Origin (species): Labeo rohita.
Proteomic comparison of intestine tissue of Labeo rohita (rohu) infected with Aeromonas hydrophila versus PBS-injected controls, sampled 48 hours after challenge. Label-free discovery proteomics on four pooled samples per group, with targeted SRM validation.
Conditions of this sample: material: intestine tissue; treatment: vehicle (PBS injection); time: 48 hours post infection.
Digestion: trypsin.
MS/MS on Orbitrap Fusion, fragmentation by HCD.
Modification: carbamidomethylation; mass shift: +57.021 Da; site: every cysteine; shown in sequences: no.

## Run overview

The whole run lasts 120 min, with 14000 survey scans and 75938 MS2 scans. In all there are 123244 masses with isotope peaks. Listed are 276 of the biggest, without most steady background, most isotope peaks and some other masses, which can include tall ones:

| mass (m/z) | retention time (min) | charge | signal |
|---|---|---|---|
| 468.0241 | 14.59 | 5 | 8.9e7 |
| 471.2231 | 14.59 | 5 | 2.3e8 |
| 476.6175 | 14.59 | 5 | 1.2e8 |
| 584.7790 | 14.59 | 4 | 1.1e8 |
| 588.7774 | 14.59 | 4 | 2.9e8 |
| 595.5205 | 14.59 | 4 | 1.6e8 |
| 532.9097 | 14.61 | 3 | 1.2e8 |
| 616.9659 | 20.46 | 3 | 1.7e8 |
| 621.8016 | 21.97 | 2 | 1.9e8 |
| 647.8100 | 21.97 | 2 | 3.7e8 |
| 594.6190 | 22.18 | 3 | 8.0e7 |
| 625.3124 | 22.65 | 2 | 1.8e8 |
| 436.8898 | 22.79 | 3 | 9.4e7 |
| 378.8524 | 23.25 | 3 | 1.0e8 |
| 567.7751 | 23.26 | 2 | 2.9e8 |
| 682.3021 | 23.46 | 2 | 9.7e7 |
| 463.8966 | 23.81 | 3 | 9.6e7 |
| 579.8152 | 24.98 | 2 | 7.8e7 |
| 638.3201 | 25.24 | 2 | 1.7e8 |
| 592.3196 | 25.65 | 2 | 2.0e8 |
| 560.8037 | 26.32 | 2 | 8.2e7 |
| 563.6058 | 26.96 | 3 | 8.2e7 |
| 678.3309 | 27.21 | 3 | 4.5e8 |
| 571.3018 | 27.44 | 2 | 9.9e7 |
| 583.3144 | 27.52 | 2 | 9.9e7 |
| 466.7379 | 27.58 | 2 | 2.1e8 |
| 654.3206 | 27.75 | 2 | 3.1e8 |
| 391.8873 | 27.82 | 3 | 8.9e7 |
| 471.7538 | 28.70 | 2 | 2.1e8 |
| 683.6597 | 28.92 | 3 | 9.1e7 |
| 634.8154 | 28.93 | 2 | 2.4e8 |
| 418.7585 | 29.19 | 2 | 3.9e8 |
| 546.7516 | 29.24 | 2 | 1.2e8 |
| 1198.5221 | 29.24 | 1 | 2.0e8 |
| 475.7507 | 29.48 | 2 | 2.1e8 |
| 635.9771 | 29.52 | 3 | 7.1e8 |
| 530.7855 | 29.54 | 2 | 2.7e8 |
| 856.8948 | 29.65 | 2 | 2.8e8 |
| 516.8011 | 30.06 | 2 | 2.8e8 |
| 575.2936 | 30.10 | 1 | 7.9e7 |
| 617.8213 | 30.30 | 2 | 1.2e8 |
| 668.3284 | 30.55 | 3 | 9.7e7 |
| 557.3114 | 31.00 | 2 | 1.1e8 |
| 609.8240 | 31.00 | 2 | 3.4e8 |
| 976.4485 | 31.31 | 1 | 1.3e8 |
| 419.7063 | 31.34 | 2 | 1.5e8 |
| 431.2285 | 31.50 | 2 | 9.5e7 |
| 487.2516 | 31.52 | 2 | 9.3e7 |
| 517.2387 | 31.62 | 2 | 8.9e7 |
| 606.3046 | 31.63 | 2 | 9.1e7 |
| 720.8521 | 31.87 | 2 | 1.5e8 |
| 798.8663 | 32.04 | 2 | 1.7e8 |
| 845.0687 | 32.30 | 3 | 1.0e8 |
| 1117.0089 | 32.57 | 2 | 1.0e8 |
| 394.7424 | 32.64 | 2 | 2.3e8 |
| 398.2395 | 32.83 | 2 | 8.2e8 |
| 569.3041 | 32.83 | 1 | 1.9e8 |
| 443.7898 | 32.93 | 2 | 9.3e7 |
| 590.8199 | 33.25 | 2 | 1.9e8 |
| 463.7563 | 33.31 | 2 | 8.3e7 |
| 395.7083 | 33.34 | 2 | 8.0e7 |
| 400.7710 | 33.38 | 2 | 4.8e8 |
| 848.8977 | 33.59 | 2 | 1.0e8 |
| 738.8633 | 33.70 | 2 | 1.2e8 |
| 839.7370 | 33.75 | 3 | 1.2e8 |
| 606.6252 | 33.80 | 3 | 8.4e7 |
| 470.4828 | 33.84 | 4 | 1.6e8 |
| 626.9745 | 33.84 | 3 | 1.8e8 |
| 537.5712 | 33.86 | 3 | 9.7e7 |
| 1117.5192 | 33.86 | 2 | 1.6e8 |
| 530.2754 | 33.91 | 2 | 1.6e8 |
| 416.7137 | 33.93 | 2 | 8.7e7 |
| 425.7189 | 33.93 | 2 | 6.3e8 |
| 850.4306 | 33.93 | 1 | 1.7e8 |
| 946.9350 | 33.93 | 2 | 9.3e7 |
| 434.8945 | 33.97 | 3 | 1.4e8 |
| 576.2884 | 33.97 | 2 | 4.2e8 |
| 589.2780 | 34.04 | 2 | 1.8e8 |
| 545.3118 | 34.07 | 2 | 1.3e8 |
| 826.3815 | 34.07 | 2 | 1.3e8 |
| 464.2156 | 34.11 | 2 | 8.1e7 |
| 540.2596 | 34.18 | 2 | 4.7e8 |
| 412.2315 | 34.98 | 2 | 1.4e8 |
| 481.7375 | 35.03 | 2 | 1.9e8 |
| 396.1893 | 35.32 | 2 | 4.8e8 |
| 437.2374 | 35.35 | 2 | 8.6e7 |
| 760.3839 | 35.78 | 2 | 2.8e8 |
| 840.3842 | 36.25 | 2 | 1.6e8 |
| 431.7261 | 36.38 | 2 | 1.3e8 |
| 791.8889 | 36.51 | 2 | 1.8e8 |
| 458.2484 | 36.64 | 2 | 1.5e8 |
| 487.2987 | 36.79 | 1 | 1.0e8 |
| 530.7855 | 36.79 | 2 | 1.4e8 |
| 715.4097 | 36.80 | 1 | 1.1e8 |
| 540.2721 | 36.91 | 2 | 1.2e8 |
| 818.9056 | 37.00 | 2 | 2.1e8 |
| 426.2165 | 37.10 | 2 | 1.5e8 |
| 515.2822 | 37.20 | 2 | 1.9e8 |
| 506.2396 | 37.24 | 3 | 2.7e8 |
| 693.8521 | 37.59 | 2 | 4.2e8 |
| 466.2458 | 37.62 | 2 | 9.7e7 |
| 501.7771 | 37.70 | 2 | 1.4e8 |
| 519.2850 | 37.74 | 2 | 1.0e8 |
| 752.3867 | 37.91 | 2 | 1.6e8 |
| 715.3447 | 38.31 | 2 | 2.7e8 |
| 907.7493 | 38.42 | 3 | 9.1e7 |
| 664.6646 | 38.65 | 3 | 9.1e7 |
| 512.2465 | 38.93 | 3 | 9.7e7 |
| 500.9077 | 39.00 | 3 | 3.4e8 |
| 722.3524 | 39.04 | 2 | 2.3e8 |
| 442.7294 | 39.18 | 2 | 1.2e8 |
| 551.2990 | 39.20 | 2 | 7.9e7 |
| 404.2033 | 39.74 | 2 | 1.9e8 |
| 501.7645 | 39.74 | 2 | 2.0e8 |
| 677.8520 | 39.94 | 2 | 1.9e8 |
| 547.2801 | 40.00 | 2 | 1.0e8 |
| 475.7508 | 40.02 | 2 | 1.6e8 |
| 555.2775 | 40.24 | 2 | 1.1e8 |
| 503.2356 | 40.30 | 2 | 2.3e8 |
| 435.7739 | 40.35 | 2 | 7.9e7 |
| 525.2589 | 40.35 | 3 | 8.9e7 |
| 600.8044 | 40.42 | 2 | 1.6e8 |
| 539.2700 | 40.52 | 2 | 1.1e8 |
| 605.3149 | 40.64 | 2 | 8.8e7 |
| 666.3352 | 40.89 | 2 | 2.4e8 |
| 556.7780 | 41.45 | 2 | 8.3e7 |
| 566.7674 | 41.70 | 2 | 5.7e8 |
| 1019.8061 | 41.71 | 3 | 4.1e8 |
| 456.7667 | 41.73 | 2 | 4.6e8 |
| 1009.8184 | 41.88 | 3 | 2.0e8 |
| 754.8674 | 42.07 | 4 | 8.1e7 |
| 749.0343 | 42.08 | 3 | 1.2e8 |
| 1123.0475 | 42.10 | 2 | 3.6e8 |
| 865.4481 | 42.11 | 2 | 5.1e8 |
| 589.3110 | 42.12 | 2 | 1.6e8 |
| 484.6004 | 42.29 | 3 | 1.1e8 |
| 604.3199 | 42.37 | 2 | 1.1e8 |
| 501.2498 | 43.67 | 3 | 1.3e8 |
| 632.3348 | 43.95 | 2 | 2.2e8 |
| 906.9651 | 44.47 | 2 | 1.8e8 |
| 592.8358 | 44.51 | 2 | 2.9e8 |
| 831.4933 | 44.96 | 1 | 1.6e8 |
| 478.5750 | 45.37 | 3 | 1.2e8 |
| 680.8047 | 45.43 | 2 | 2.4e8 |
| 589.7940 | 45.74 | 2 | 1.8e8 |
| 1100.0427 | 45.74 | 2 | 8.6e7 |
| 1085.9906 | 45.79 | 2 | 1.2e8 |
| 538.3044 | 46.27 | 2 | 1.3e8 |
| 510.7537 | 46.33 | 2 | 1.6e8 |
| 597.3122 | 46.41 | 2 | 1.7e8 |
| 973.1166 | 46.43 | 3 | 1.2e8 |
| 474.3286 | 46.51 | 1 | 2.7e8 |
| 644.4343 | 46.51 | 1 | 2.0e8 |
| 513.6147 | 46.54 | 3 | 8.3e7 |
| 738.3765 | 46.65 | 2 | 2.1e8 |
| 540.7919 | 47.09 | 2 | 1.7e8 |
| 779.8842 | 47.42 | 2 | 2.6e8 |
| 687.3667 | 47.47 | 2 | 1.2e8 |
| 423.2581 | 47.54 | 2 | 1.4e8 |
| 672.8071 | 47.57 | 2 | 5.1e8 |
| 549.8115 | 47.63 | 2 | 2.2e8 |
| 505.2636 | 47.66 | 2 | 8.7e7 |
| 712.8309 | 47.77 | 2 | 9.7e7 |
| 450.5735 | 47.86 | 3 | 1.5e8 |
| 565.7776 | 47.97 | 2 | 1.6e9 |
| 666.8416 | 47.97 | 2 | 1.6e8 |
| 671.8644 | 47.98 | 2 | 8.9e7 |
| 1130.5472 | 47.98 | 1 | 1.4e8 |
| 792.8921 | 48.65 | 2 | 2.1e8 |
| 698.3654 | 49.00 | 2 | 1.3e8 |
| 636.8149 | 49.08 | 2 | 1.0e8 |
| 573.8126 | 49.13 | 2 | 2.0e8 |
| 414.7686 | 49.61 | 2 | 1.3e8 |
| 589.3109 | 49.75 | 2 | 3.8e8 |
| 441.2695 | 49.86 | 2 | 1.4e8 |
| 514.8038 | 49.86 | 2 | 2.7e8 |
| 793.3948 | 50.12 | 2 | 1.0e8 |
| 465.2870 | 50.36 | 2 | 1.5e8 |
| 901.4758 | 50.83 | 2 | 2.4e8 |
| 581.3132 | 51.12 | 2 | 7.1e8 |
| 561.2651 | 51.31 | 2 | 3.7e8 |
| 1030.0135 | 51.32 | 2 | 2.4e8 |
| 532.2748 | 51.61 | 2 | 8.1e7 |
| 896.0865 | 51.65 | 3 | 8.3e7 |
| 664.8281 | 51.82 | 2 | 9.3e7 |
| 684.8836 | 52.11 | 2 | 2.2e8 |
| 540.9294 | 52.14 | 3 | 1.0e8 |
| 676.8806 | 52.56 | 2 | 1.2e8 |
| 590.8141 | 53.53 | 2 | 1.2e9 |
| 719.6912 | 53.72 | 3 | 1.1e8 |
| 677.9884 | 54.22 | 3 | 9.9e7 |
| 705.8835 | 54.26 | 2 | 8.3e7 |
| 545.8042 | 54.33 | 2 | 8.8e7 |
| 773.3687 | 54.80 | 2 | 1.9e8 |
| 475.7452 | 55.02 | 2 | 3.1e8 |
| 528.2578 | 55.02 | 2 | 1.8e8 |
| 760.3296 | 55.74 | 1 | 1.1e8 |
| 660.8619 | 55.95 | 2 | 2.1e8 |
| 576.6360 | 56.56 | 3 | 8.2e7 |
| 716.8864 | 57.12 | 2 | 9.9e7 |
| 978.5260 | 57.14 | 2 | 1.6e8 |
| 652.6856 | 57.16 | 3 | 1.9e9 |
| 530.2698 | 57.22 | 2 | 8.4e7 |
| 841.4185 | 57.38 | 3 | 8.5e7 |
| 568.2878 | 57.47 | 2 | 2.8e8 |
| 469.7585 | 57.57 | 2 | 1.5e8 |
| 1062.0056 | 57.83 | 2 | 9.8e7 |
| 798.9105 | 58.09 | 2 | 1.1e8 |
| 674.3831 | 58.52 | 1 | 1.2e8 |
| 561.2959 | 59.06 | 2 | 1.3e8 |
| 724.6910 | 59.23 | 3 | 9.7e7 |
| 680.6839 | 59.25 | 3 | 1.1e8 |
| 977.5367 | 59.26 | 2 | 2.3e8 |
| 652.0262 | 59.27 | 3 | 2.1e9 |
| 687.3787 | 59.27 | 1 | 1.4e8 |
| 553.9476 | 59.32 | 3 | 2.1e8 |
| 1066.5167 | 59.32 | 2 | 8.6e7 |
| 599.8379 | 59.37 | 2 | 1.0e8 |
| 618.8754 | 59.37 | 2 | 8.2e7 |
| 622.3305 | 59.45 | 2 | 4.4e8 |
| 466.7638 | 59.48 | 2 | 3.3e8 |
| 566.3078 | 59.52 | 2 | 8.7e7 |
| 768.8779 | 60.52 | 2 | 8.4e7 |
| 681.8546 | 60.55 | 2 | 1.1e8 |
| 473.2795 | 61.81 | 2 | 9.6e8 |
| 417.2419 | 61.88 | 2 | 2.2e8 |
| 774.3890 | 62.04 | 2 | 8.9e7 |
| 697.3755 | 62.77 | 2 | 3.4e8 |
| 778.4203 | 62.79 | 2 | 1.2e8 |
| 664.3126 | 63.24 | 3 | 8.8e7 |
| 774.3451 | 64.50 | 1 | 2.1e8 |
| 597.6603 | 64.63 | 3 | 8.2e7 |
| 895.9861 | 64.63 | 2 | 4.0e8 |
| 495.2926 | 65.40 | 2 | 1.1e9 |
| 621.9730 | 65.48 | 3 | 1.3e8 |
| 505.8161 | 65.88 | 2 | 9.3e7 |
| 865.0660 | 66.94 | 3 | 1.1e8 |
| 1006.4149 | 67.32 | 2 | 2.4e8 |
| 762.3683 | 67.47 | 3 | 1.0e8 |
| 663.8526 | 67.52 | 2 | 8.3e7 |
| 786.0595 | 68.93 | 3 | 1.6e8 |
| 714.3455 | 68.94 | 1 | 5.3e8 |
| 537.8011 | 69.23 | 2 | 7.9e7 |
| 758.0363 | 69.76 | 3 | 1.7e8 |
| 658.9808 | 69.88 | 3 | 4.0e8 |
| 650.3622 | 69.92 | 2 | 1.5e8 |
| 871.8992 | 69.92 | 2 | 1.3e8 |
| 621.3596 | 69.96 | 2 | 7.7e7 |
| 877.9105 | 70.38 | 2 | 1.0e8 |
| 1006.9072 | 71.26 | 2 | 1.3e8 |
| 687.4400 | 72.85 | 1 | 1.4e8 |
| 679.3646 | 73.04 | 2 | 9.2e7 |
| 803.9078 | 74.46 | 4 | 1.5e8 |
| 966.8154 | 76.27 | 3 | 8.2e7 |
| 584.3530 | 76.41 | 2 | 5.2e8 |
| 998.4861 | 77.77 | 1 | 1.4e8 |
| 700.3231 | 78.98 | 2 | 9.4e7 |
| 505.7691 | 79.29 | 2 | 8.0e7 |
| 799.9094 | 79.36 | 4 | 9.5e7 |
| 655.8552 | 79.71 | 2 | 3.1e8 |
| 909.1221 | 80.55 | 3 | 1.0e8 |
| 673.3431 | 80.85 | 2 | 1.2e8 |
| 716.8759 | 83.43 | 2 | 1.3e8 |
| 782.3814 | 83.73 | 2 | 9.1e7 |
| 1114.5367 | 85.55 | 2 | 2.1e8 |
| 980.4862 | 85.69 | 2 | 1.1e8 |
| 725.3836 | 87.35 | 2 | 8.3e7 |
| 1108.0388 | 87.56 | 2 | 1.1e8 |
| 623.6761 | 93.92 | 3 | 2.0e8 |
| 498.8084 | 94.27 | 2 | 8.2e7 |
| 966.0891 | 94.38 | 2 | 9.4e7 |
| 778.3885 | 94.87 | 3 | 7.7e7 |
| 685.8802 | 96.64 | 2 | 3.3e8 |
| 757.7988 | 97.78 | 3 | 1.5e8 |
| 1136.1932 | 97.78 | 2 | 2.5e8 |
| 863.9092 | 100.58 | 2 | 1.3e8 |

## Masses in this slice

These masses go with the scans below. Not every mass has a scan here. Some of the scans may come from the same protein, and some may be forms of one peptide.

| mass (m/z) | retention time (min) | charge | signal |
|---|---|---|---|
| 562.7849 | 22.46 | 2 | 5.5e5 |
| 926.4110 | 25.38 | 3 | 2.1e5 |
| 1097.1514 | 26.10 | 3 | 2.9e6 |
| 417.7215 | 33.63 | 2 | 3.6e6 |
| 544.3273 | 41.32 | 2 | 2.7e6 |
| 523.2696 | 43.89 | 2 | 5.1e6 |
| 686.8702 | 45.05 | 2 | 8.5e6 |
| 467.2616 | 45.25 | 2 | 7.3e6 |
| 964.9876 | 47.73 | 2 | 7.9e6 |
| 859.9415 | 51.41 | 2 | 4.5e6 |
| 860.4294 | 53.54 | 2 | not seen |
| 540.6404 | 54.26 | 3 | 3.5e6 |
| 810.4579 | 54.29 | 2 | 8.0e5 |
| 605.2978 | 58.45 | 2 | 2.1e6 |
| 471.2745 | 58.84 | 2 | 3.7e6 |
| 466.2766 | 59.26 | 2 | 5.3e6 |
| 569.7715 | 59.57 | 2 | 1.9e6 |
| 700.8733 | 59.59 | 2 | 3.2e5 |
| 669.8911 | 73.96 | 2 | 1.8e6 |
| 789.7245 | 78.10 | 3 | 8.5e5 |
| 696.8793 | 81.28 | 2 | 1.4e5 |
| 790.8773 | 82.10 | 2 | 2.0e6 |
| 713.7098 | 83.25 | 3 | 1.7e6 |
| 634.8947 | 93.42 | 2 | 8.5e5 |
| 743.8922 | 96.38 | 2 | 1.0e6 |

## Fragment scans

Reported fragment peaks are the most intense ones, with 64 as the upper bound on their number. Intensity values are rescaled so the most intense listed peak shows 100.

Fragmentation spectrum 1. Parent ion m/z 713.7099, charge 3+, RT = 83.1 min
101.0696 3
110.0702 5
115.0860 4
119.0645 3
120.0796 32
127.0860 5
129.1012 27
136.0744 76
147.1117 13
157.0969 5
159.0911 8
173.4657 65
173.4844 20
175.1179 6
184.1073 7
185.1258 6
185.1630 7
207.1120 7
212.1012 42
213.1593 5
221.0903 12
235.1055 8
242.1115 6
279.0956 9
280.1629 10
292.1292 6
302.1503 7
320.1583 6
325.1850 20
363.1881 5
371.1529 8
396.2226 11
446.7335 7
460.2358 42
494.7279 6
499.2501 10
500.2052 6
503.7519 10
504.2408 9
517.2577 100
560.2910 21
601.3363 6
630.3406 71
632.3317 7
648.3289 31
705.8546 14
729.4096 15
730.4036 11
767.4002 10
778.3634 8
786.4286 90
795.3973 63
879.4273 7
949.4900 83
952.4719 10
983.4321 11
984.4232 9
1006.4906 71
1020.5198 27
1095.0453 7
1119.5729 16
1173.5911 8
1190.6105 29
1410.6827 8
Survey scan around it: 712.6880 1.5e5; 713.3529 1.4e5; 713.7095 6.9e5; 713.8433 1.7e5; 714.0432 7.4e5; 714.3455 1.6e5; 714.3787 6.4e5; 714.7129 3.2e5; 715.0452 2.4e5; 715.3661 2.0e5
Annotation:
147.1117 y1
363.1881 y3
460.2358 y4
517.2577 y5
630.3406 y6
729.4096 y7
786.4286 y8
949.4900 y9
1020.5198 y10
648.3289 b5
795.3973 b6
1006.4906 b8
503.7519 b8 2+
1119.5729 b9
560.2910 b9 2+
1190.6105 b10
1410.6827 b12
705.8546 b12 2+
129.1012 y1-H2O
499.2501 y5-H2O
778.3634 b6-NH3
1173.5911 b10-NH3
767.4002 a6
157.0969 GV internal
184.1073 PN-CO internal
185.1258 LA internal
185.1630 VL-CO internal
207.1120 AY-CO internal
212.1012 PN internal
213.1593 VL internal
221.0903 YG internal
235.1055 AY internal
242.1115 GPS internal
279.0956 YD internal
292.1292 AYG internal
320.1583 YGV internal
325.1850 PNL internal
371.1529 GPSE internal
396.2226 PNLA internal
504.2408 DQLF internal
101.0696 Q immonium
120.0796 F immonium
136.0744 Y immonium
Candidates:
  KYDQLFPNLAYGVLGPSEK, 0.99

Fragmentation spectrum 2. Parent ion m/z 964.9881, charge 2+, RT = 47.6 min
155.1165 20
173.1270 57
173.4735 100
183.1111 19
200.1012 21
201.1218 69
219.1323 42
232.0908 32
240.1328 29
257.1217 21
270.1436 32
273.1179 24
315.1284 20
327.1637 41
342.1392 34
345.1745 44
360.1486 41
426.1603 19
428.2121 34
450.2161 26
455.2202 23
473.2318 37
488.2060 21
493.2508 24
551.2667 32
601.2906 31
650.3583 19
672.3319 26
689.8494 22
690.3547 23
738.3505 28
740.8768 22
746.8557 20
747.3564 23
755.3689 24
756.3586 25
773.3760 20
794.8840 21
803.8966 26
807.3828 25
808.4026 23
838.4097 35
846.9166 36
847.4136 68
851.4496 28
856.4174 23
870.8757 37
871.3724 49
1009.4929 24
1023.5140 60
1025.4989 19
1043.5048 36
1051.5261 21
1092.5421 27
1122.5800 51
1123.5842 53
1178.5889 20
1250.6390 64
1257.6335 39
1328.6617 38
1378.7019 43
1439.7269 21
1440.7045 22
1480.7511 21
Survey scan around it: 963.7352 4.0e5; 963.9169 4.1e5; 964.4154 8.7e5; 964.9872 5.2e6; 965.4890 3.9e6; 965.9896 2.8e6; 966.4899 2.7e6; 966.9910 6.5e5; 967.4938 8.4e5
Annotation: none made
Candidates: unidentified

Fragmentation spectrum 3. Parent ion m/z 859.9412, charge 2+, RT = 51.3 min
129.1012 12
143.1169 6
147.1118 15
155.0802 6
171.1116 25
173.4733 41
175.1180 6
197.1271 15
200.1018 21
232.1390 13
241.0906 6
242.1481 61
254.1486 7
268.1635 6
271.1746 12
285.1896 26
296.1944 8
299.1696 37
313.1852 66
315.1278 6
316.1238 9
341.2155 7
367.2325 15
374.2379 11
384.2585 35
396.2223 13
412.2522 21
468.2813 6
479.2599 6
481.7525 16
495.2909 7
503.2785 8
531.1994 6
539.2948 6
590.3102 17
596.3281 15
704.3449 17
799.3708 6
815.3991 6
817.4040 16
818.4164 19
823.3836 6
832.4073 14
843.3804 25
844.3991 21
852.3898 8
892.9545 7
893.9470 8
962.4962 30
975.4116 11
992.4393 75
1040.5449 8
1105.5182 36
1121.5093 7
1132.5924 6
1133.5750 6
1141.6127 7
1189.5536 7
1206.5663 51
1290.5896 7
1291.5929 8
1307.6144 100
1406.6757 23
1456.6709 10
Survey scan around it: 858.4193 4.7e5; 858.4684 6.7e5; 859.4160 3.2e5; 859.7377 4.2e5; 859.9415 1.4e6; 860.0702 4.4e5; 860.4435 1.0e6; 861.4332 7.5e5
Annotation:
147.1118 y1
374.2379 y3
503.2785 y4
590.3102 y5
704.3449 y6
832.4073 y7
992.4393 y8
1105.5182 y9
1206.5663 y10
1307.6144 y11
1406.6757 y12
171.1116 b2
242.1481 b3
313.1852 b4
412.2522 b5
129.1012 y1-H2O
975.4116 y8-NH3
1290.5896 y11-NH3
495.2909 b6-H2O
143.1169 a2
285.1896 a4
384.2585 a5
200.1018 GAA internal
299.1696 GAAV internal
1291.5929 y11-NH3 isotope
Candidates:
  LGAAVTTICQNSENIK, 0.99

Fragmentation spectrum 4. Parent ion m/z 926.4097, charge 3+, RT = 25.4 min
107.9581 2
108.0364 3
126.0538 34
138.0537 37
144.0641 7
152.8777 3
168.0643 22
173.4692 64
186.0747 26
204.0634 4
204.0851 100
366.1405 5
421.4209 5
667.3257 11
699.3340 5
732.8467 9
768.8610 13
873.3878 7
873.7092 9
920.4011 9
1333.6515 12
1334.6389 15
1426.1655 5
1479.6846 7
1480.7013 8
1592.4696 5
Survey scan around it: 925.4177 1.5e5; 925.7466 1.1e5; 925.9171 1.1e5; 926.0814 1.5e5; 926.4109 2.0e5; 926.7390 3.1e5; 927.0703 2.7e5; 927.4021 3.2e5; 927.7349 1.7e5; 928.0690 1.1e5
Annotation: none made
Candidates: none found

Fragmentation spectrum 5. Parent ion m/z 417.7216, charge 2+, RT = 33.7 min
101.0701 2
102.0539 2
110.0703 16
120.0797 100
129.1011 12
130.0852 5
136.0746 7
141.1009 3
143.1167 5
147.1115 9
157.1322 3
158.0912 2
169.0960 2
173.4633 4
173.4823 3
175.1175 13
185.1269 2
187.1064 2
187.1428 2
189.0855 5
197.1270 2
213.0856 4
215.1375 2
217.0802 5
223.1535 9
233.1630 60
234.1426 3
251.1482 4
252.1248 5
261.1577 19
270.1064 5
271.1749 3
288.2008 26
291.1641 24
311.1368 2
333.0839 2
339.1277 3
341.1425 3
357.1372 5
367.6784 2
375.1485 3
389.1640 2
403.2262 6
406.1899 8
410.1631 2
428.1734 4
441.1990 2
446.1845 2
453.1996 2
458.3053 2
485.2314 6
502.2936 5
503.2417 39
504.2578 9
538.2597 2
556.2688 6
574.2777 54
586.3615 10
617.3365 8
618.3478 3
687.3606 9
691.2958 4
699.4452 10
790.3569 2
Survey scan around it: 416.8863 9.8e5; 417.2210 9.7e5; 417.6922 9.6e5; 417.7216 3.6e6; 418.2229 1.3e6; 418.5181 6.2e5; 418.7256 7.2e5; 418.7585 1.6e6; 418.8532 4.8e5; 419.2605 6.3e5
Annotation:
147.1115 y1
234.1426 y2
291.1641 y3
406.1899 y4
503.2417 y5
252.1248 y5 2+
574.2777 y6
687.3606 y7
261.1577 b2
129.1011 y1-H2O
130.0852 y1-NH3
389.1640 y4-NH3
485.2314 y5-H2O
556.2688 y6-H2O
233.1630 a2
141.1009 AP-CO internal
157.1322 LA-CO internal
169.0960 AP internal
185.1269 LA internal
213.0856 PD internal
270.1064 PDG internal
341.1425 APDG internal
357.1372 PDGS internal
120.0797 F immonium
Candidates:
  FLAPDGSK, 0.99

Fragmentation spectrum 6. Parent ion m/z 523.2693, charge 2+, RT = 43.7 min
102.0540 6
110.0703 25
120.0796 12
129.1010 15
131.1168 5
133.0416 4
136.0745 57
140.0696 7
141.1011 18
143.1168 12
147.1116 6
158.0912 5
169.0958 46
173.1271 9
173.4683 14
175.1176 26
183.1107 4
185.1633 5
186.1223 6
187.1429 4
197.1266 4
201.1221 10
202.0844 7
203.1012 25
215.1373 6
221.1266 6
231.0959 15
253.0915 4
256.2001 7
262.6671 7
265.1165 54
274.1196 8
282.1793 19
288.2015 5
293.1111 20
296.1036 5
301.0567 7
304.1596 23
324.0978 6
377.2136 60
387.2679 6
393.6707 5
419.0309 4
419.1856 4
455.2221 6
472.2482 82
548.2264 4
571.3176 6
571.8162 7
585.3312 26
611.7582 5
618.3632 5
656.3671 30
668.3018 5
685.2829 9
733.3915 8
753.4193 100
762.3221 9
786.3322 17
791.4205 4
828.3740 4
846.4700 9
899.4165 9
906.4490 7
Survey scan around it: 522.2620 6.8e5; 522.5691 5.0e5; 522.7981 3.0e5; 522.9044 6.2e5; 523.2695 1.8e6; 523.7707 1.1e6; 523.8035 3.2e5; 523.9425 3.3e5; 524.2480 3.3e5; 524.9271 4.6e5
Annotation:
175.1176 y1
304.1596 y2
472.2482 y4
585.3312 y5
656.3671 y6
753.4193 y7
377.2136 y7 2+
293.1111 b2
158.0912 y1-NH3
455.2221 y4-NH3
265.1165 a2
141.1011 PA-CO internal
169.0958 PA internal
282.1793 PAL internal
102.0540 E immonium
136.0745 Y immonium
Candidates:
  YEPALPAER, 0.99
Probably co-isolated: TELCYLTHEDER/3 at m/z 522.57, with b2 231.0959, y3 419.1856, y4 548.2264, y5 685.2829, y6 786.3322, y7 899.4165

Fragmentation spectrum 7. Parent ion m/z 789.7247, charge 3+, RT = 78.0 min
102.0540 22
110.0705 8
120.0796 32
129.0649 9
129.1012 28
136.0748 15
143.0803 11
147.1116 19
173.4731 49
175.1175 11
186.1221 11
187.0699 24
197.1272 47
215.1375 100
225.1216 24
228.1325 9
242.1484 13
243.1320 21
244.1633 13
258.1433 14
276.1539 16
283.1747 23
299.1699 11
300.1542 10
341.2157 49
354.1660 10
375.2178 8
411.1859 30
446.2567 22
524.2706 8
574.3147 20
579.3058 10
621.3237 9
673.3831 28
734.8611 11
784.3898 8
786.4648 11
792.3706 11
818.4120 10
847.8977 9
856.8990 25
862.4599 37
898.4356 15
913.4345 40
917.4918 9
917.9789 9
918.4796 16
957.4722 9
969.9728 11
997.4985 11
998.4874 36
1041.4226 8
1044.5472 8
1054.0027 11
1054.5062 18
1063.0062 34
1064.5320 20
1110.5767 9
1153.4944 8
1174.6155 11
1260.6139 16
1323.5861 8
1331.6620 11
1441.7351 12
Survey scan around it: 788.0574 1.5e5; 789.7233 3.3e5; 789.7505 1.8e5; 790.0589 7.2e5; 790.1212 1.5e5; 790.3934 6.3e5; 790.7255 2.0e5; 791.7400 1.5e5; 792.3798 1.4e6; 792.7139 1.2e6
Annotation:
147.1116 y1
276.1539 y2
375.2178 y3
446.2567 y4
574.3147 y5
673.3831 y6
786.4648 y7
1044.5472 y9
1260.6139 y11
1331.6620 y12
734.8611 y13 2+
792.3706 y14 2+
856.8990 y15 2+
913.4345 y16 2+
969.9728 y17 2+
998.4874 y18 2+
1063.0062 y19 2+
243.1320 b2
784.3898 b7
1323.5861 b12
129.1012 y1-H2O
258.1433 y2-H2O
1054.0027 y19-H2O 2+
1054.5062 y19-NH3 2+
225.1216 b2-H2O
354.1660 b3-H2O
411.1859 b4-H2O
524.2706 b5-H2O
102.0540 a1
215.1375 a2
187.0699 EG internal
228.1325 VQ internal
299.1699 VQA internal
300.1542 IEG internal
341.2157 IVQ internal
110.0705 H immonium
Candidates:
  EIEGLIEDHASEEEIVQAVEK, 0.99

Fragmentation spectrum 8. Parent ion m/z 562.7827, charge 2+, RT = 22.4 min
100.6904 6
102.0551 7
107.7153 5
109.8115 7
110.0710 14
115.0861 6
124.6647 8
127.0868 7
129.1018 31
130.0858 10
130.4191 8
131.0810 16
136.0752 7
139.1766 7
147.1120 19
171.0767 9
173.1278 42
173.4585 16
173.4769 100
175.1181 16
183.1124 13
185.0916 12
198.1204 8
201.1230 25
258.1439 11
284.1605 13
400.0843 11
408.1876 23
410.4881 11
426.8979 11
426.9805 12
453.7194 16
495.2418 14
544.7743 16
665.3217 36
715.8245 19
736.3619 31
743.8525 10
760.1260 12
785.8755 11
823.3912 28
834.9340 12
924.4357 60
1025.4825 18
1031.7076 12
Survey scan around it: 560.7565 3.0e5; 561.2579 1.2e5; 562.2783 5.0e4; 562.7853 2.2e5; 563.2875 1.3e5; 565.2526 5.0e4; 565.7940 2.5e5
Annotation:
147.1120 y1
408.1876 y3
665.3217 y6
736.3619 y7
823.3912 y8
924.4357 y9
1025.4825 y10
201.1230 b2
129.1018 y1-H2O
130.0858 y1-NH3
453.7194 y9-H2O 2+
183.1124 b2-H2O
284.1605 b3-H2O
173.1278 a2
258.1439 GTV internal
Candidates:
  VTTSAGTVTCK, 0.99

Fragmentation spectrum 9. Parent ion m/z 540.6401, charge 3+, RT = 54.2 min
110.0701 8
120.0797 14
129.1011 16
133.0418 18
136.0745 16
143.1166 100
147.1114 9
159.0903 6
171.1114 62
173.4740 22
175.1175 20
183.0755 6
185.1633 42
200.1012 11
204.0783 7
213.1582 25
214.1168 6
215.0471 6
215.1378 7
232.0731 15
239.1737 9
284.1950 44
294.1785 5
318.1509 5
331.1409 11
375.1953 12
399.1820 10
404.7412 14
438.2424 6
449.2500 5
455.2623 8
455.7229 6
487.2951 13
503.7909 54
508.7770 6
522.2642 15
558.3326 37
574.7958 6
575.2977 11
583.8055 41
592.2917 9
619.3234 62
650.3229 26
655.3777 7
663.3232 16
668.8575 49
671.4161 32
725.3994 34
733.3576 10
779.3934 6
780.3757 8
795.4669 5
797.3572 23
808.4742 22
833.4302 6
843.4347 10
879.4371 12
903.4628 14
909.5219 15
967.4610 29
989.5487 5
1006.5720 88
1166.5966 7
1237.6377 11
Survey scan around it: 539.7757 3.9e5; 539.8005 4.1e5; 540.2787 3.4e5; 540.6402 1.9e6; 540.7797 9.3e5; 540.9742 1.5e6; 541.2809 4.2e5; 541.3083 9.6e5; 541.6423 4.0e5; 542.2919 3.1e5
Annotation:
175.1175 y1
487.2951 y4
558.3326 y5
671.4161 y6
808.4742 y7
404.7412 y7 2+
909.5219 y8
455.2623 y8 2+
1006.5720 y9
503.7909 y9 2+
1166.5966 y10
583.8055 y10 2+
1237.6377 y11
619.3234 y11 2+
668.8575 y12 2+
725.3994 y13 2+
171.1114 b2
284.1950 b3
989.5487 y9-NH3
574.7958 y10-H2O 2+
575.2977 y10-NH3 2+
143.1166 a2
185.1633 VI-CO internal
200.1012 AQ internal
204.0783 AC-CO internal
213.1582 VI internal
232.0731 AC internal
331.1409 VAC internal
449.2500 PTHL internal
110.0701 H immonium
133.0418 C(cam) immonium
Candidates:
  AVIVACPTHLAAQIR, 0.99
Probably co-isolated: IGLM(ox)QFAER/2 at m/z 540.78, with y3 375.1953, y4 522.2642, y5 650.3229, y6 797.3572, y8 967.4610

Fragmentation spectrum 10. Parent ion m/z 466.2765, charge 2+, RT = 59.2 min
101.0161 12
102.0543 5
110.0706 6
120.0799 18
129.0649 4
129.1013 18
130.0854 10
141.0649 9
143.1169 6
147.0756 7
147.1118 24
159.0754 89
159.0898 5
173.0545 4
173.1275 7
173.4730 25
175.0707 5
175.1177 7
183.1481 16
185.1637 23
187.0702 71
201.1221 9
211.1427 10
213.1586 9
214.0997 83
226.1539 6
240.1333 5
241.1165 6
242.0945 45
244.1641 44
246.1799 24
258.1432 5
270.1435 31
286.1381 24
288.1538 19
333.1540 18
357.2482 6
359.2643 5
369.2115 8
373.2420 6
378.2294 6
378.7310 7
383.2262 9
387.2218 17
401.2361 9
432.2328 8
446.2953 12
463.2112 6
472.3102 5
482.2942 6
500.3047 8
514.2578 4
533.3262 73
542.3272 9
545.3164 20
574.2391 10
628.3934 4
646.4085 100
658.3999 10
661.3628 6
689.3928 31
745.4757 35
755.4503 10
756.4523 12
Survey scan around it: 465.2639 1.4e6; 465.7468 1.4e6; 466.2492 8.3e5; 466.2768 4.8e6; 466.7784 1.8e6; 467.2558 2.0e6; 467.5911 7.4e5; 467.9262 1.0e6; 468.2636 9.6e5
Annotation:
147.1118 y1
246.1799 y2
359.2643 y3
446.2953 y4
533.3262 y5
646.4085 y6
745.4757 y7
373.2420 y7 2+
187.0702 b2
286.1381 b3
129.1013 y1-H2O
130.0854 y1-NH3
628.3934 y6-H2O
159.0754 a2
258.1432 a3
147.0756 SS-CO internal
173.1275 IS-CO internal
175.0707 SS internal
185.1637 VI-CO internal
201.1221 IS internal
213.1586 VI internal
270.1435 ISS-H2O internal
288.1538 ISS internal
387.2218 VISS internal
401.2361 ISSL internal
Candidates:
  DAVISSLVK, 0.99

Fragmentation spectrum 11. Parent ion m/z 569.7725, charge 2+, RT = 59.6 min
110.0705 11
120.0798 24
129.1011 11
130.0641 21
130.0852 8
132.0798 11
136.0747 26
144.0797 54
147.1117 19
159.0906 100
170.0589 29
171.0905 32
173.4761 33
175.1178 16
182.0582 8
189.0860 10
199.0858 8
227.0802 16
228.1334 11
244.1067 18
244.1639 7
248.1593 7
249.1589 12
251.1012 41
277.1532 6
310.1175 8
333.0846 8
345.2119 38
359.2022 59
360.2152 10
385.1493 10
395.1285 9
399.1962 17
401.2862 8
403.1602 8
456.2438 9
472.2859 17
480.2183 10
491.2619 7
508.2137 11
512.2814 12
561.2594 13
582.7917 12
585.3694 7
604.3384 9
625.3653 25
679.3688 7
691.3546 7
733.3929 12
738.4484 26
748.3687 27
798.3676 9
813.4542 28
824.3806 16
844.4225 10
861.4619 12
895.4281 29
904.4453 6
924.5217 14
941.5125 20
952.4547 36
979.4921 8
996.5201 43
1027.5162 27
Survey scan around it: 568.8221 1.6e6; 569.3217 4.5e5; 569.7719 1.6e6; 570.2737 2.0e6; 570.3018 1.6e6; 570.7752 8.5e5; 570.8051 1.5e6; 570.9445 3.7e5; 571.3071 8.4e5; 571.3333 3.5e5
Annotation:
147.1117 y1
248.1593 y2
345.2119 y3
748.3687 y7
895.4281 y8
952.4547 y9
244.1067 b2
129.1011 y1-H2O
130.0852 y1-NH3
456.2438 y4-NH3
561.2594 prec-NH3 2+
120.0798 F immonium
159.0906 W immonium
Candidates:
  WGFGSMQPTK, 0.99

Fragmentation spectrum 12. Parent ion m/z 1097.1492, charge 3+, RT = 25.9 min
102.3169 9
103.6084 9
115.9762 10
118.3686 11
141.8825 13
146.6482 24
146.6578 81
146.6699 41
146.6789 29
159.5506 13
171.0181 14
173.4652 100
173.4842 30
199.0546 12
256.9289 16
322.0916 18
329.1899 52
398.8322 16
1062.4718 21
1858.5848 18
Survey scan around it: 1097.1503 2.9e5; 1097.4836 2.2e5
Annotation: none made
Candidates: no confident match

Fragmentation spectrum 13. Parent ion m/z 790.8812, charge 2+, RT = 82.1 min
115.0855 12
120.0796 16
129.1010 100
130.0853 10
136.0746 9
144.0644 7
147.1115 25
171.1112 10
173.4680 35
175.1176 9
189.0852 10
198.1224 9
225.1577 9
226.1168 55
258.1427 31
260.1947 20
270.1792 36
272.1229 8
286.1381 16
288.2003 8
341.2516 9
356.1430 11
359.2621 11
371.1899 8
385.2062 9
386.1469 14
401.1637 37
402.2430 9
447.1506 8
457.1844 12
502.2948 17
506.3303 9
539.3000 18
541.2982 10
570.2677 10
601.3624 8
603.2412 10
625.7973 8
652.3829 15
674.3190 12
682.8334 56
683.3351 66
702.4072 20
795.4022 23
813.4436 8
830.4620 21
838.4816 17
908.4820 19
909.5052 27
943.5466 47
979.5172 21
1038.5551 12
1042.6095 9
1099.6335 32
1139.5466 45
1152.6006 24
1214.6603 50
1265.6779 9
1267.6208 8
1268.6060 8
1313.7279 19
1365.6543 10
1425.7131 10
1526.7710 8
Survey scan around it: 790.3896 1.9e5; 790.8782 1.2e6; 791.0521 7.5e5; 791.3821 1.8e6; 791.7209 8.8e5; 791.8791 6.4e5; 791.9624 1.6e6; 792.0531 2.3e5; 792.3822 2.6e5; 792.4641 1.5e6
Annotation:
147.1115 y1
260.1947 y2
359.2621 y3
506.3303 y4
795.4022 y6
908.4820 y7
979.5172 y8
1139.5466 y9
682.8334 y11 2+
129.1010 y1-H2O
130.0853 y1-NH3
341.2516 y3-H2O
625.7973 y10-NH3 2+
674.3190 y11-NH3 2+
189.0852 a2
286.1381 a3
386.1469 PQC internal
457.1844 PQCA internal
570.2677 PQCAI internal
120.0796 F immonium
683.3351 y11 2+ isotope
Candidates:
  DTPQCAICEFVLK, 0.90

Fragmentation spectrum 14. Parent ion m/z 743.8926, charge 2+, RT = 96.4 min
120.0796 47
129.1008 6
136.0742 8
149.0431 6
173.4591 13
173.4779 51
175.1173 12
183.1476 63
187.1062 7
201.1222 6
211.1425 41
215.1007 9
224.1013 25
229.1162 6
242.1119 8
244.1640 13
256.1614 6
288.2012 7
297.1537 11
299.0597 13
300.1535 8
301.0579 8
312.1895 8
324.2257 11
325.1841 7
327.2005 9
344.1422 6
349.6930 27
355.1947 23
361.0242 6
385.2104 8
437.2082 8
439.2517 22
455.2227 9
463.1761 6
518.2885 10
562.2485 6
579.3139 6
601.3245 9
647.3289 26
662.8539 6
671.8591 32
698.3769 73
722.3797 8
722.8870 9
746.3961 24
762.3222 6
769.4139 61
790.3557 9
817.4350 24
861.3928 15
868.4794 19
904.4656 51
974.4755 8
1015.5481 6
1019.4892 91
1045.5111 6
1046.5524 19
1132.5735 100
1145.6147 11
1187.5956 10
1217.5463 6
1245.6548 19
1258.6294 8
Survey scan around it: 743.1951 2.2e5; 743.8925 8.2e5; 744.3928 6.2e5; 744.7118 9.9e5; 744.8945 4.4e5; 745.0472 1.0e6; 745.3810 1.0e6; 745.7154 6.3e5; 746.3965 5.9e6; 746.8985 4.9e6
Annotation:
175.1173 y1
288.2012 y2
518.2885 y4
647.3289 y5
746.3961 y6
817.4350 y7
904.4656 y8
1019.4892 y9
1132.5735 y10
1245.6548 y11
671.8591 y12 2+
242.1119 b2
355.1947 b3
662.8539 y12-H2O 2+
224.1013 b2-H2O
327.2005 a3
300.1535 AVE internal
324.2257 PIL internal
439.2517 PILD internal
Candidates:
  (carb)-TPILDSAVEETLR, 0.90

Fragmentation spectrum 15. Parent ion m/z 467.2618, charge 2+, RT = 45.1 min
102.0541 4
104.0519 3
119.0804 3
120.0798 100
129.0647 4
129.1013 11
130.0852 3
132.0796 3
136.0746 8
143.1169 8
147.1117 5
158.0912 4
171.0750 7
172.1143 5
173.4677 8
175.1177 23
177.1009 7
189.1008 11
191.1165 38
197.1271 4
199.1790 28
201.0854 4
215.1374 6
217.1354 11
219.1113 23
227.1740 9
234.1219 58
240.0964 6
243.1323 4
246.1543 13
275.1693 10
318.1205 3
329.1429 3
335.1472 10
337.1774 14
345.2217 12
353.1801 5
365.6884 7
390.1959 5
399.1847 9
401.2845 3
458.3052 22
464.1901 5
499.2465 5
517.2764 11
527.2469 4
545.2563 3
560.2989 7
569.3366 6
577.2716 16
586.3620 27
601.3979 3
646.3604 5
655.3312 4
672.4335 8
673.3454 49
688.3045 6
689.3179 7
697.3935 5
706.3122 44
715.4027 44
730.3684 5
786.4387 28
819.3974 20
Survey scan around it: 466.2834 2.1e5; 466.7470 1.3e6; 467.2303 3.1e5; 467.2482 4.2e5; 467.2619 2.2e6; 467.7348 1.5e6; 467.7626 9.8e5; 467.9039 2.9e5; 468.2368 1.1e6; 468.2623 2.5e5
Annotation:
175.1177 y1
246.1543 y2
345.2217 y3
458.3052 y4
586.3620 y5
715.4027 y6
786.4387 y7
219.1113 b2
158.0912 y1-NH3
569.3366 y5-NH3
697.3935 y6-H2O
191.1165 a2
201.0854 AE internal
329.1429 AEQ internal
102.0541 E immonium
120.0798 F immonium
Candidates:
  FAEQLVAR, 0.99

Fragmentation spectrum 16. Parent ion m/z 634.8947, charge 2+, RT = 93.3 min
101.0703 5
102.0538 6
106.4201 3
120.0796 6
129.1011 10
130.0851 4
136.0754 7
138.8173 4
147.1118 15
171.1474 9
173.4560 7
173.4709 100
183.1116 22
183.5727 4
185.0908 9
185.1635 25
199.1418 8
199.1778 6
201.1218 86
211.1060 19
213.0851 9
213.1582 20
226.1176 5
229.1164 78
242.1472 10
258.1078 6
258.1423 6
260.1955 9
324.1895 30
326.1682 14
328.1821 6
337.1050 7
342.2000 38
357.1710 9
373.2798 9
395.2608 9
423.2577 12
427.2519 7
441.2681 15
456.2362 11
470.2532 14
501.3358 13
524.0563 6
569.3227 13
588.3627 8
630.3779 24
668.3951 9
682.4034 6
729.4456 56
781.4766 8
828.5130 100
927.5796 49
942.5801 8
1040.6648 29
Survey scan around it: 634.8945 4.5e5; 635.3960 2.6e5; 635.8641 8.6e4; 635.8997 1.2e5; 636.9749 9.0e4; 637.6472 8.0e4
Annotation:
147.1118 y1
260.1955 y2
373.2798 y3
501.3358 y4
630.3779 y5
729.4456 y6
828.5130 y7
927.5796 y8
1040.6648 y9
229.1164 b2
342.2000 b3
441.2681 b4
129.1011 y1-H2O
130.0851 y1-NH3
211.1060 b2-H2O
324.1895 b3-H2O
423.2577 b4-H2O
102.0538 a1
201.1218 a2
171.1474 VV-CO internal
185.1635 VL-CO internal
199.1418 VV internal
213.1582 VL internal
242.1472 QL internal
258.1078 EQ internal
328.1821 VVE internal
427.2519 VVVE internal
101.0703 Q immonium
Candidates:
  EVLVVVEQLLK, 0.99

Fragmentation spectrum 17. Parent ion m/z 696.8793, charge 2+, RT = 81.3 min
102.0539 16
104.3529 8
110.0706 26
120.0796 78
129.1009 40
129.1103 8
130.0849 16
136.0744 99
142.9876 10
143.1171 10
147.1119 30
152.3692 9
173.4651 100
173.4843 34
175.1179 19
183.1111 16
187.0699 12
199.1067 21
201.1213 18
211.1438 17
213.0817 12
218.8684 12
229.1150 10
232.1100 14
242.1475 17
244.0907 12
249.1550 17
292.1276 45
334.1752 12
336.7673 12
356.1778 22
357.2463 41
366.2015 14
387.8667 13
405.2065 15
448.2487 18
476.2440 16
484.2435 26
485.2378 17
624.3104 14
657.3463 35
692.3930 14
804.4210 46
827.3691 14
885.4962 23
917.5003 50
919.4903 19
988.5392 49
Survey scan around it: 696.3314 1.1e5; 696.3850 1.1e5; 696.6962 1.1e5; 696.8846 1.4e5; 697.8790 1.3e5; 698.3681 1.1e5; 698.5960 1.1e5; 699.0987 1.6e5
Annotation:
147.1119 y1
357.2463 y3
657.3463 y6
804.4210 y7
917.5003 y8
988.5392 y9
292.1276 b3
405.2065 b4
476.2440 b5
129.1009 y1-H2O
130.0849 y1-NH3
448.2487 a5
211.1438 PL internal
244.0907 NE internal
334.1752 GYL internal
102.0539 E immonium
120.0796 F immonium
136.0744 Y immonium
Candidates:
  AGYLALFGNEPLK, 0.99

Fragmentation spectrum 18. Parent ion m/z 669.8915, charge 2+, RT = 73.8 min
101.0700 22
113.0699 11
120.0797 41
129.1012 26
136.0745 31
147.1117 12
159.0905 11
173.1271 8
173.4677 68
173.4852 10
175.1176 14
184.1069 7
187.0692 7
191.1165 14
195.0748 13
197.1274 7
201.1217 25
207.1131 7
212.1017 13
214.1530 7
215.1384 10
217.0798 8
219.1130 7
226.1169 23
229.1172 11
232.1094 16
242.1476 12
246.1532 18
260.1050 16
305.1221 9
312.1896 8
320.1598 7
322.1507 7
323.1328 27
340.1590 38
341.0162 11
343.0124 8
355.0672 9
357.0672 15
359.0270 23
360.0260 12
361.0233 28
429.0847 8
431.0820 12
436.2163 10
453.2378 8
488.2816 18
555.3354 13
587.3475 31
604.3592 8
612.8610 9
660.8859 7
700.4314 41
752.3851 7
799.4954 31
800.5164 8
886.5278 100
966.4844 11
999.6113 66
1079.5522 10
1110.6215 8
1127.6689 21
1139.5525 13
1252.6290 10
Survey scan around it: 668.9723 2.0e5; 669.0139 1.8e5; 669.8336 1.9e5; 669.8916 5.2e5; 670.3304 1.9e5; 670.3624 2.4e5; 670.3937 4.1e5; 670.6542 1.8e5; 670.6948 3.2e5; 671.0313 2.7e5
Annotation:
175.1176 y1
246.1532 y2
488.2816 y4
587.3475 y5
700.4314 y6
799.4954 y7
886.5278 y8
999.6113 y9
1127.6689 y10
612.8610 y11 2+
212.1017 b2
340.1590 b3
453.2378 b4
555.3354 y10-H2O 2+
604.3592 y11-NH3 2+
195.0748 b2-NH3
322.1507 b3-H2O
323.1328 b3-NH3
436.2163 b4-NH3
184.1069 a2
660.8859 prec-H2O 2+
173.1271 LS-CO internal
201.1217 LS internal
214.1530 QL-CO internal
226.1169 PQ internal
242.1476 QL internal
101.0700 Q immonium
Candidates:
  NPQLSVLVLEAR, 0.99

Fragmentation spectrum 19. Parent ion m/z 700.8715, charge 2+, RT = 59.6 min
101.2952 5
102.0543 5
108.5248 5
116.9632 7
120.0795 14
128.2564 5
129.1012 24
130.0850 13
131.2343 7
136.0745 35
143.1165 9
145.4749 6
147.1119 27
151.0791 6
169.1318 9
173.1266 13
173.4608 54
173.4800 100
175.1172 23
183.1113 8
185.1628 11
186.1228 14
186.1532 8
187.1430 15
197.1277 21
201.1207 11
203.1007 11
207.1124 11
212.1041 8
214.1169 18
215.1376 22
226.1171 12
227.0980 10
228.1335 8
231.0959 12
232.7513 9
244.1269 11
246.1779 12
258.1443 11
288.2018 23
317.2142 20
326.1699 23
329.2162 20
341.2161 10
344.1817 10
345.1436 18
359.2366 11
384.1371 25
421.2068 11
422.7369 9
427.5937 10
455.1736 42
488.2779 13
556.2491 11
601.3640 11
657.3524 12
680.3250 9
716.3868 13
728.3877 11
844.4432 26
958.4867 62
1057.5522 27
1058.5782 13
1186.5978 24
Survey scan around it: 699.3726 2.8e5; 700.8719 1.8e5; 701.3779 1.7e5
Annotation:
175.1172 y1
288.2018 y2
359.2366 y3
488.2779 y4
601.3640 y5
716.3868 y6
844.4432 y7
958.4867 y8
1057.5522 y9
1186.5978 y10
215.1376 b2
344.1817 b3
197.1277 b2-H2O
326.1699 b3-H2O
187.1430 a2
102.0543 E immonium
Candidates:
  LTEVNQDLEALR, 0.99

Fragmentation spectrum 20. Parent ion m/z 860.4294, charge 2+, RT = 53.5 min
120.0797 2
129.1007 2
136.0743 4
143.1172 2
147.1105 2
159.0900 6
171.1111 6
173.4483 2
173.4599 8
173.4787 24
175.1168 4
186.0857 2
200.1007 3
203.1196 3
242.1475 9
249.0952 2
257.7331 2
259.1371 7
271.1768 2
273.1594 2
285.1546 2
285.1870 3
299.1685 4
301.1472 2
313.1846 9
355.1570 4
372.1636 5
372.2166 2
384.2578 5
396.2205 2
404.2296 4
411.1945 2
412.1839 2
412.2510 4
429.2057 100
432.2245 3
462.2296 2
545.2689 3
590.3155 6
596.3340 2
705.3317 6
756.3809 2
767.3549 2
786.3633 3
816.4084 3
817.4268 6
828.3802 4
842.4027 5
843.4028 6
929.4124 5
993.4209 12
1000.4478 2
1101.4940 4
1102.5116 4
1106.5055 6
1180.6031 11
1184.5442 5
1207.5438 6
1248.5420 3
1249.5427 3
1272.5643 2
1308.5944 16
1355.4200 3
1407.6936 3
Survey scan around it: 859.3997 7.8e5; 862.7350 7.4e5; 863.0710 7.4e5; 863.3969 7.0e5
Relative to scan 3, this peptide measures about 0.98 Da heavier. Shared peaks include scan 3's b2, b3, b4, b5, y1 and y5. Shifted by that mass: that scan's y6 to 705.3317, y8 to 993.4209, y9 to 1106.5055, y10 to 1207.5438, y11 to 1308.5944.
Annotation:
147.1105 y1
590.3155 y5
705.3317 y6
993.4209 y8
1106.5055 y9
1207.5438 y10
1308.5944 y11
171.1111 b2
242.1475 b3
313.1846 b4
412.2510 b5
129.1007 y1-H2O
596.3340 b7-H2O
143.1172 a2
285.1870 a4
384.2578 a5
200.1007 GAA internal
299.1685 GAAV internal
Candidates:
  LGAAVTTICQN(deam)SENIK, 0.95

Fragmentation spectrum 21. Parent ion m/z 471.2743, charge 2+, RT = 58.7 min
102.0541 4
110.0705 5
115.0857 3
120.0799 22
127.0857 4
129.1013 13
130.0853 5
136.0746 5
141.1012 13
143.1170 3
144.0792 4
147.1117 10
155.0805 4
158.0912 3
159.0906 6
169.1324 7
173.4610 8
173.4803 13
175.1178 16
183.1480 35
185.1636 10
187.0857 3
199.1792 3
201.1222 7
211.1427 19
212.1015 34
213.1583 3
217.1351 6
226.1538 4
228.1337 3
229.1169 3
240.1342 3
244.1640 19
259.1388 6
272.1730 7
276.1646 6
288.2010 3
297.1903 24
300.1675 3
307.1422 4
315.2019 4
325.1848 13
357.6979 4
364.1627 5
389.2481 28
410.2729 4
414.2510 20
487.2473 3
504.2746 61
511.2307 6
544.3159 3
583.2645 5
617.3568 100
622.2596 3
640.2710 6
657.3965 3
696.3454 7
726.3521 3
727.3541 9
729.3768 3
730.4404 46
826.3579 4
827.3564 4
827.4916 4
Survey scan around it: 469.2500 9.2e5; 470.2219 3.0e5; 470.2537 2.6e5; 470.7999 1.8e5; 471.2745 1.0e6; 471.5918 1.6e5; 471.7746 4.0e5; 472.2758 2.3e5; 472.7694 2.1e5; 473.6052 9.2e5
Annotation:
175.1178 y1
276.1646 y2
389.2481 y3
504.2746 y4
617.3568 y5
730.4404 y6
827.4916 y7
414.2510 y7 2+
212.1015 b3
325.1848 b4
158.0912 y1-NH3
259.1388 y2-NH3
487.2473 y4-NH3
297.1903 a4
127.0857 GP-CO internal
155.0805 GP internal
183.1480 PL-CO internal
201.1222 ID-CO internal
211.1427 PL internal
229.1169 ID internal
Candidates:
  GGPLIDLTR, 0.99

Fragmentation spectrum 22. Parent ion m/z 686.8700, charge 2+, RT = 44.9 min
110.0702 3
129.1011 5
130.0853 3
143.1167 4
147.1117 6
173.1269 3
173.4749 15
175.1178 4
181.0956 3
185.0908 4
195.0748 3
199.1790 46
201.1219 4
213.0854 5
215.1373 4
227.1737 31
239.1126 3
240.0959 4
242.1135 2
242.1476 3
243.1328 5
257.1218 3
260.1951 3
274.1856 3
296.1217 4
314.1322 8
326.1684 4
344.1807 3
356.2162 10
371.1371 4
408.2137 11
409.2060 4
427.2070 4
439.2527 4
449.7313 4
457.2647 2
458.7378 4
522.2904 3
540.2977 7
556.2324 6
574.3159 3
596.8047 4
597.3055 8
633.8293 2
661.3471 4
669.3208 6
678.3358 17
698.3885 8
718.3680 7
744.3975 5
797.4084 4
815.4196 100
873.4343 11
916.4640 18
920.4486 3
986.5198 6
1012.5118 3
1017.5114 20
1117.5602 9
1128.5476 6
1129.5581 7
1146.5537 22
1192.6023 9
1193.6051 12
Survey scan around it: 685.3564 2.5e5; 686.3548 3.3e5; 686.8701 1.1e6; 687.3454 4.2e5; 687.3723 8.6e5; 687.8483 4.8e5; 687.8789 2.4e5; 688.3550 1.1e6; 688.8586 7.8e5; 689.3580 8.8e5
Annotation:
147.1117 y1
260.1951 y2
574.3159 y5
661.3471 y6
718.3680 y7
815.4196 y8
408.2137 y8 2+
916.4640 y9
458.7378 y9 2+
1017.5114 y10
1146.5537 y11
227.1737 b2
356.2162 b3
457.2647 b4
129.1011 y1-H2O
130.0853 y1-NH3
797.4084 y8-H2O
449.7313 y9-H2O 2+
1128.5476 y11-H2O
439.2527 b4-H2O
540.2977 b5-H2O
199.1790 a2
215.1373 LE-CO internal
242.1135 PGS internal
243.1328 LE internal
326.1684 LET-H2O internal
344.1807 LET internal
556.2324 PGSGQE internal
1129.5581 y11-H2O isotope
Candidates:
  LLETTPGSGQELK, 0.99

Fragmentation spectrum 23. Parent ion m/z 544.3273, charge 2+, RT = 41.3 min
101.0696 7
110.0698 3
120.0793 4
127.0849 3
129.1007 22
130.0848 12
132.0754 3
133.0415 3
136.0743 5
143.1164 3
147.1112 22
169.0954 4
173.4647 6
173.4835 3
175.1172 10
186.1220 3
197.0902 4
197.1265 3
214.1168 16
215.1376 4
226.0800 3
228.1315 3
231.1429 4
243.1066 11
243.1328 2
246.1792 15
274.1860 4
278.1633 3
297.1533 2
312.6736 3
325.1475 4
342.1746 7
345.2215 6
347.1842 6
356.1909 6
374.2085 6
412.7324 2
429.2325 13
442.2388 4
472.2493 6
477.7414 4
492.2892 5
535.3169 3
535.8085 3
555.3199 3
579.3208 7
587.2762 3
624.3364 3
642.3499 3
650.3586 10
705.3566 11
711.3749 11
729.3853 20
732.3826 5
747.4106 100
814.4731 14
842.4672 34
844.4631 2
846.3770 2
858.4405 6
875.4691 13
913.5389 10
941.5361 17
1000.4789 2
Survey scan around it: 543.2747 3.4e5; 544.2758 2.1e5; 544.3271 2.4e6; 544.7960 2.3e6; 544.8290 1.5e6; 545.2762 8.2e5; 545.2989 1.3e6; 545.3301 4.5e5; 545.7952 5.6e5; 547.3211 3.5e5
Compared with scan 10, the neutral mass is about 156.10 Da heavier. Recurring here: scan 10's y1 and y2. Shifted by that mass: that scan's b3 to 442.2388 (b4 here).
Annotation:
147.1112 y1
246.1792 y2
442.2388 b4
555.3199 b5
278.1633 b5 2+
642.3499 b6
729.3853 b7
842.4672 b8
941.5361 b9
129.1007 y1-H2O
130.0848 y1-NH3
913.5389 y9-H2O
624.3364 b6-H2O
312.6736 b6-H2O 2+
711.3749 b7-H2O
356.1909 b7-H2O 2+
412.7324 b8-H2O 2+
814.4731 a8
535.3169 prec-H2O 2+
535.8085 prec-NH3 2+
Candidates:
  RDAVISSLVK, 0.99

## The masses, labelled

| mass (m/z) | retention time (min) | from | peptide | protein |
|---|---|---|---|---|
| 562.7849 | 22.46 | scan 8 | VTTSAGTVTCK | Amine oxidase (A0A498MFT1) |
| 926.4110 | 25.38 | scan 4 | not assigned | - |
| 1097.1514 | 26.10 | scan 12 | not assigned | - |
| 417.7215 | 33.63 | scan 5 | FLAPDGSK | 5-beta-cholestane-3-alpha,7-alpha-diol 12-alpha-hydroxylase-like protein (A0A498N7Q3) |
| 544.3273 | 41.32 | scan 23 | RDAVISSLVK | Amine oxidase (A0A498MFT1) |
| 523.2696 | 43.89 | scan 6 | YEPALPAER | Amine oxidase (A0A498MFT1) |
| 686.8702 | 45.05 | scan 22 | LLETTPGSGQELK | Amine oxidase (A0A498MFT1) |
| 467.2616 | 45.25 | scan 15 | FAEQLVAR | 5-beta-cholestane-3-alpha,7-alpha-diol 12-alpha-hydroxylase-like protein (A0A498N7Q3) |
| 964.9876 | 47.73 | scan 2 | not assigned | - |
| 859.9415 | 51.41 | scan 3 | LGAAVTTICQNSENIK | Amine oxidase (A0A498MFT1) |
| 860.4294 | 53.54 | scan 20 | LGAAVTTICQN(deam)SENIK | Amine oxidase (A0A498MFT1) |
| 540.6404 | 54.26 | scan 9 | AVIVACPTHLAAQIR | Amine oxidase (A0A498MFT1) |
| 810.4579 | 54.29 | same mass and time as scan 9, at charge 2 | AVIVACPTHLAAQIR | Amine oxidase (A0A498MFT1) |
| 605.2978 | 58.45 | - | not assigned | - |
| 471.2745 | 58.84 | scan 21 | GGPLIDLTR | 5-beta-cholestane-3-alpha,7-alpha-diol 12-alpha-hydroxylase-like protein (A0A498N7Q3) |
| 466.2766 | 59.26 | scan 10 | DAVISSLVK | Amine oxidase (A0A498MFT1) |
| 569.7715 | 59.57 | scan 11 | WGFGSMQPTK | 5-beta-cholestane-3-alpha,7-alpha-diol 12-alpha-hydroxylase-like protein (A0A498N7Q3) |
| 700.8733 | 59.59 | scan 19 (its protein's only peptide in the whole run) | LTEVNQDLEALR | KN motif and ankyrin repeat domain-containing 3-like protein (A0A498LVZ4) (rests on one peptide) |
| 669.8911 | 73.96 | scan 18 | NPQLSVLVLEAR | Amine oxidase (A0A498MFT1) |
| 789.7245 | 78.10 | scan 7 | EIEGLIEDHASEEEIVQAVEK | Prosaposin (A0ABQ8M3Q7) |
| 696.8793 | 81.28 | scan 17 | AGYLALFGNEPLK | 5-beta-cholestane-3-alpha,7-alpha-diol 12-alpha-hydroxylase-like protein (A0A498N7Q3) |
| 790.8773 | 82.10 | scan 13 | DTPQCAICEFVLK | Prosaposin (A0ABQ8M3Q7) |
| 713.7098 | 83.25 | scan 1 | KYDQLFPNLAYGVLGPSEK | 5-beta-cholestane-3-alpha,7-alpha-diol 12-alpha-hydroxylase-like protein (A0A498N7Q3) |
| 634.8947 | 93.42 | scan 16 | EVLVVVEQLLK | Prosaposin (A0ABQ8M3Q7) |
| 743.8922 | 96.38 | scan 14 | (carb)-TPILDSAVEETLR | 5-beta-cholestane-3-alpha,7-alpha-diol 12-alpha-hydroxylase-like protein (A0A498N7Q3) |

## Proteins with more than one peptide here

- Scans 1, 5, 11, 14, 15, 17 and 21: 7 peptides of 5-beta-cholestane-3-alpha,7-alpha-diol 12-alpha-hydroxylase-like protein (ROHU_019733, A0A498N7Q3). These scans cover residues 180-187, 257-269, 294-312, 412-420, 426-438, 497-504 and 569-578 of its 588 residues.
- Scans 3, 6, 8, 9, 10, 18, 20, 22 and 23: 8 peptides of Amine oxidase (ROHU_025440, A0A498MFT1). These scans cover residues 28-39, 206-218, 247-297 and 323-332 of its 477 residues.
- Scans 7, 13 and 16: 3 peptides of Prosaposin (H4Q32_008879, A0ABQ8M3Q7). These scans cover residues 65-75 and 313-346 of its 525 residues.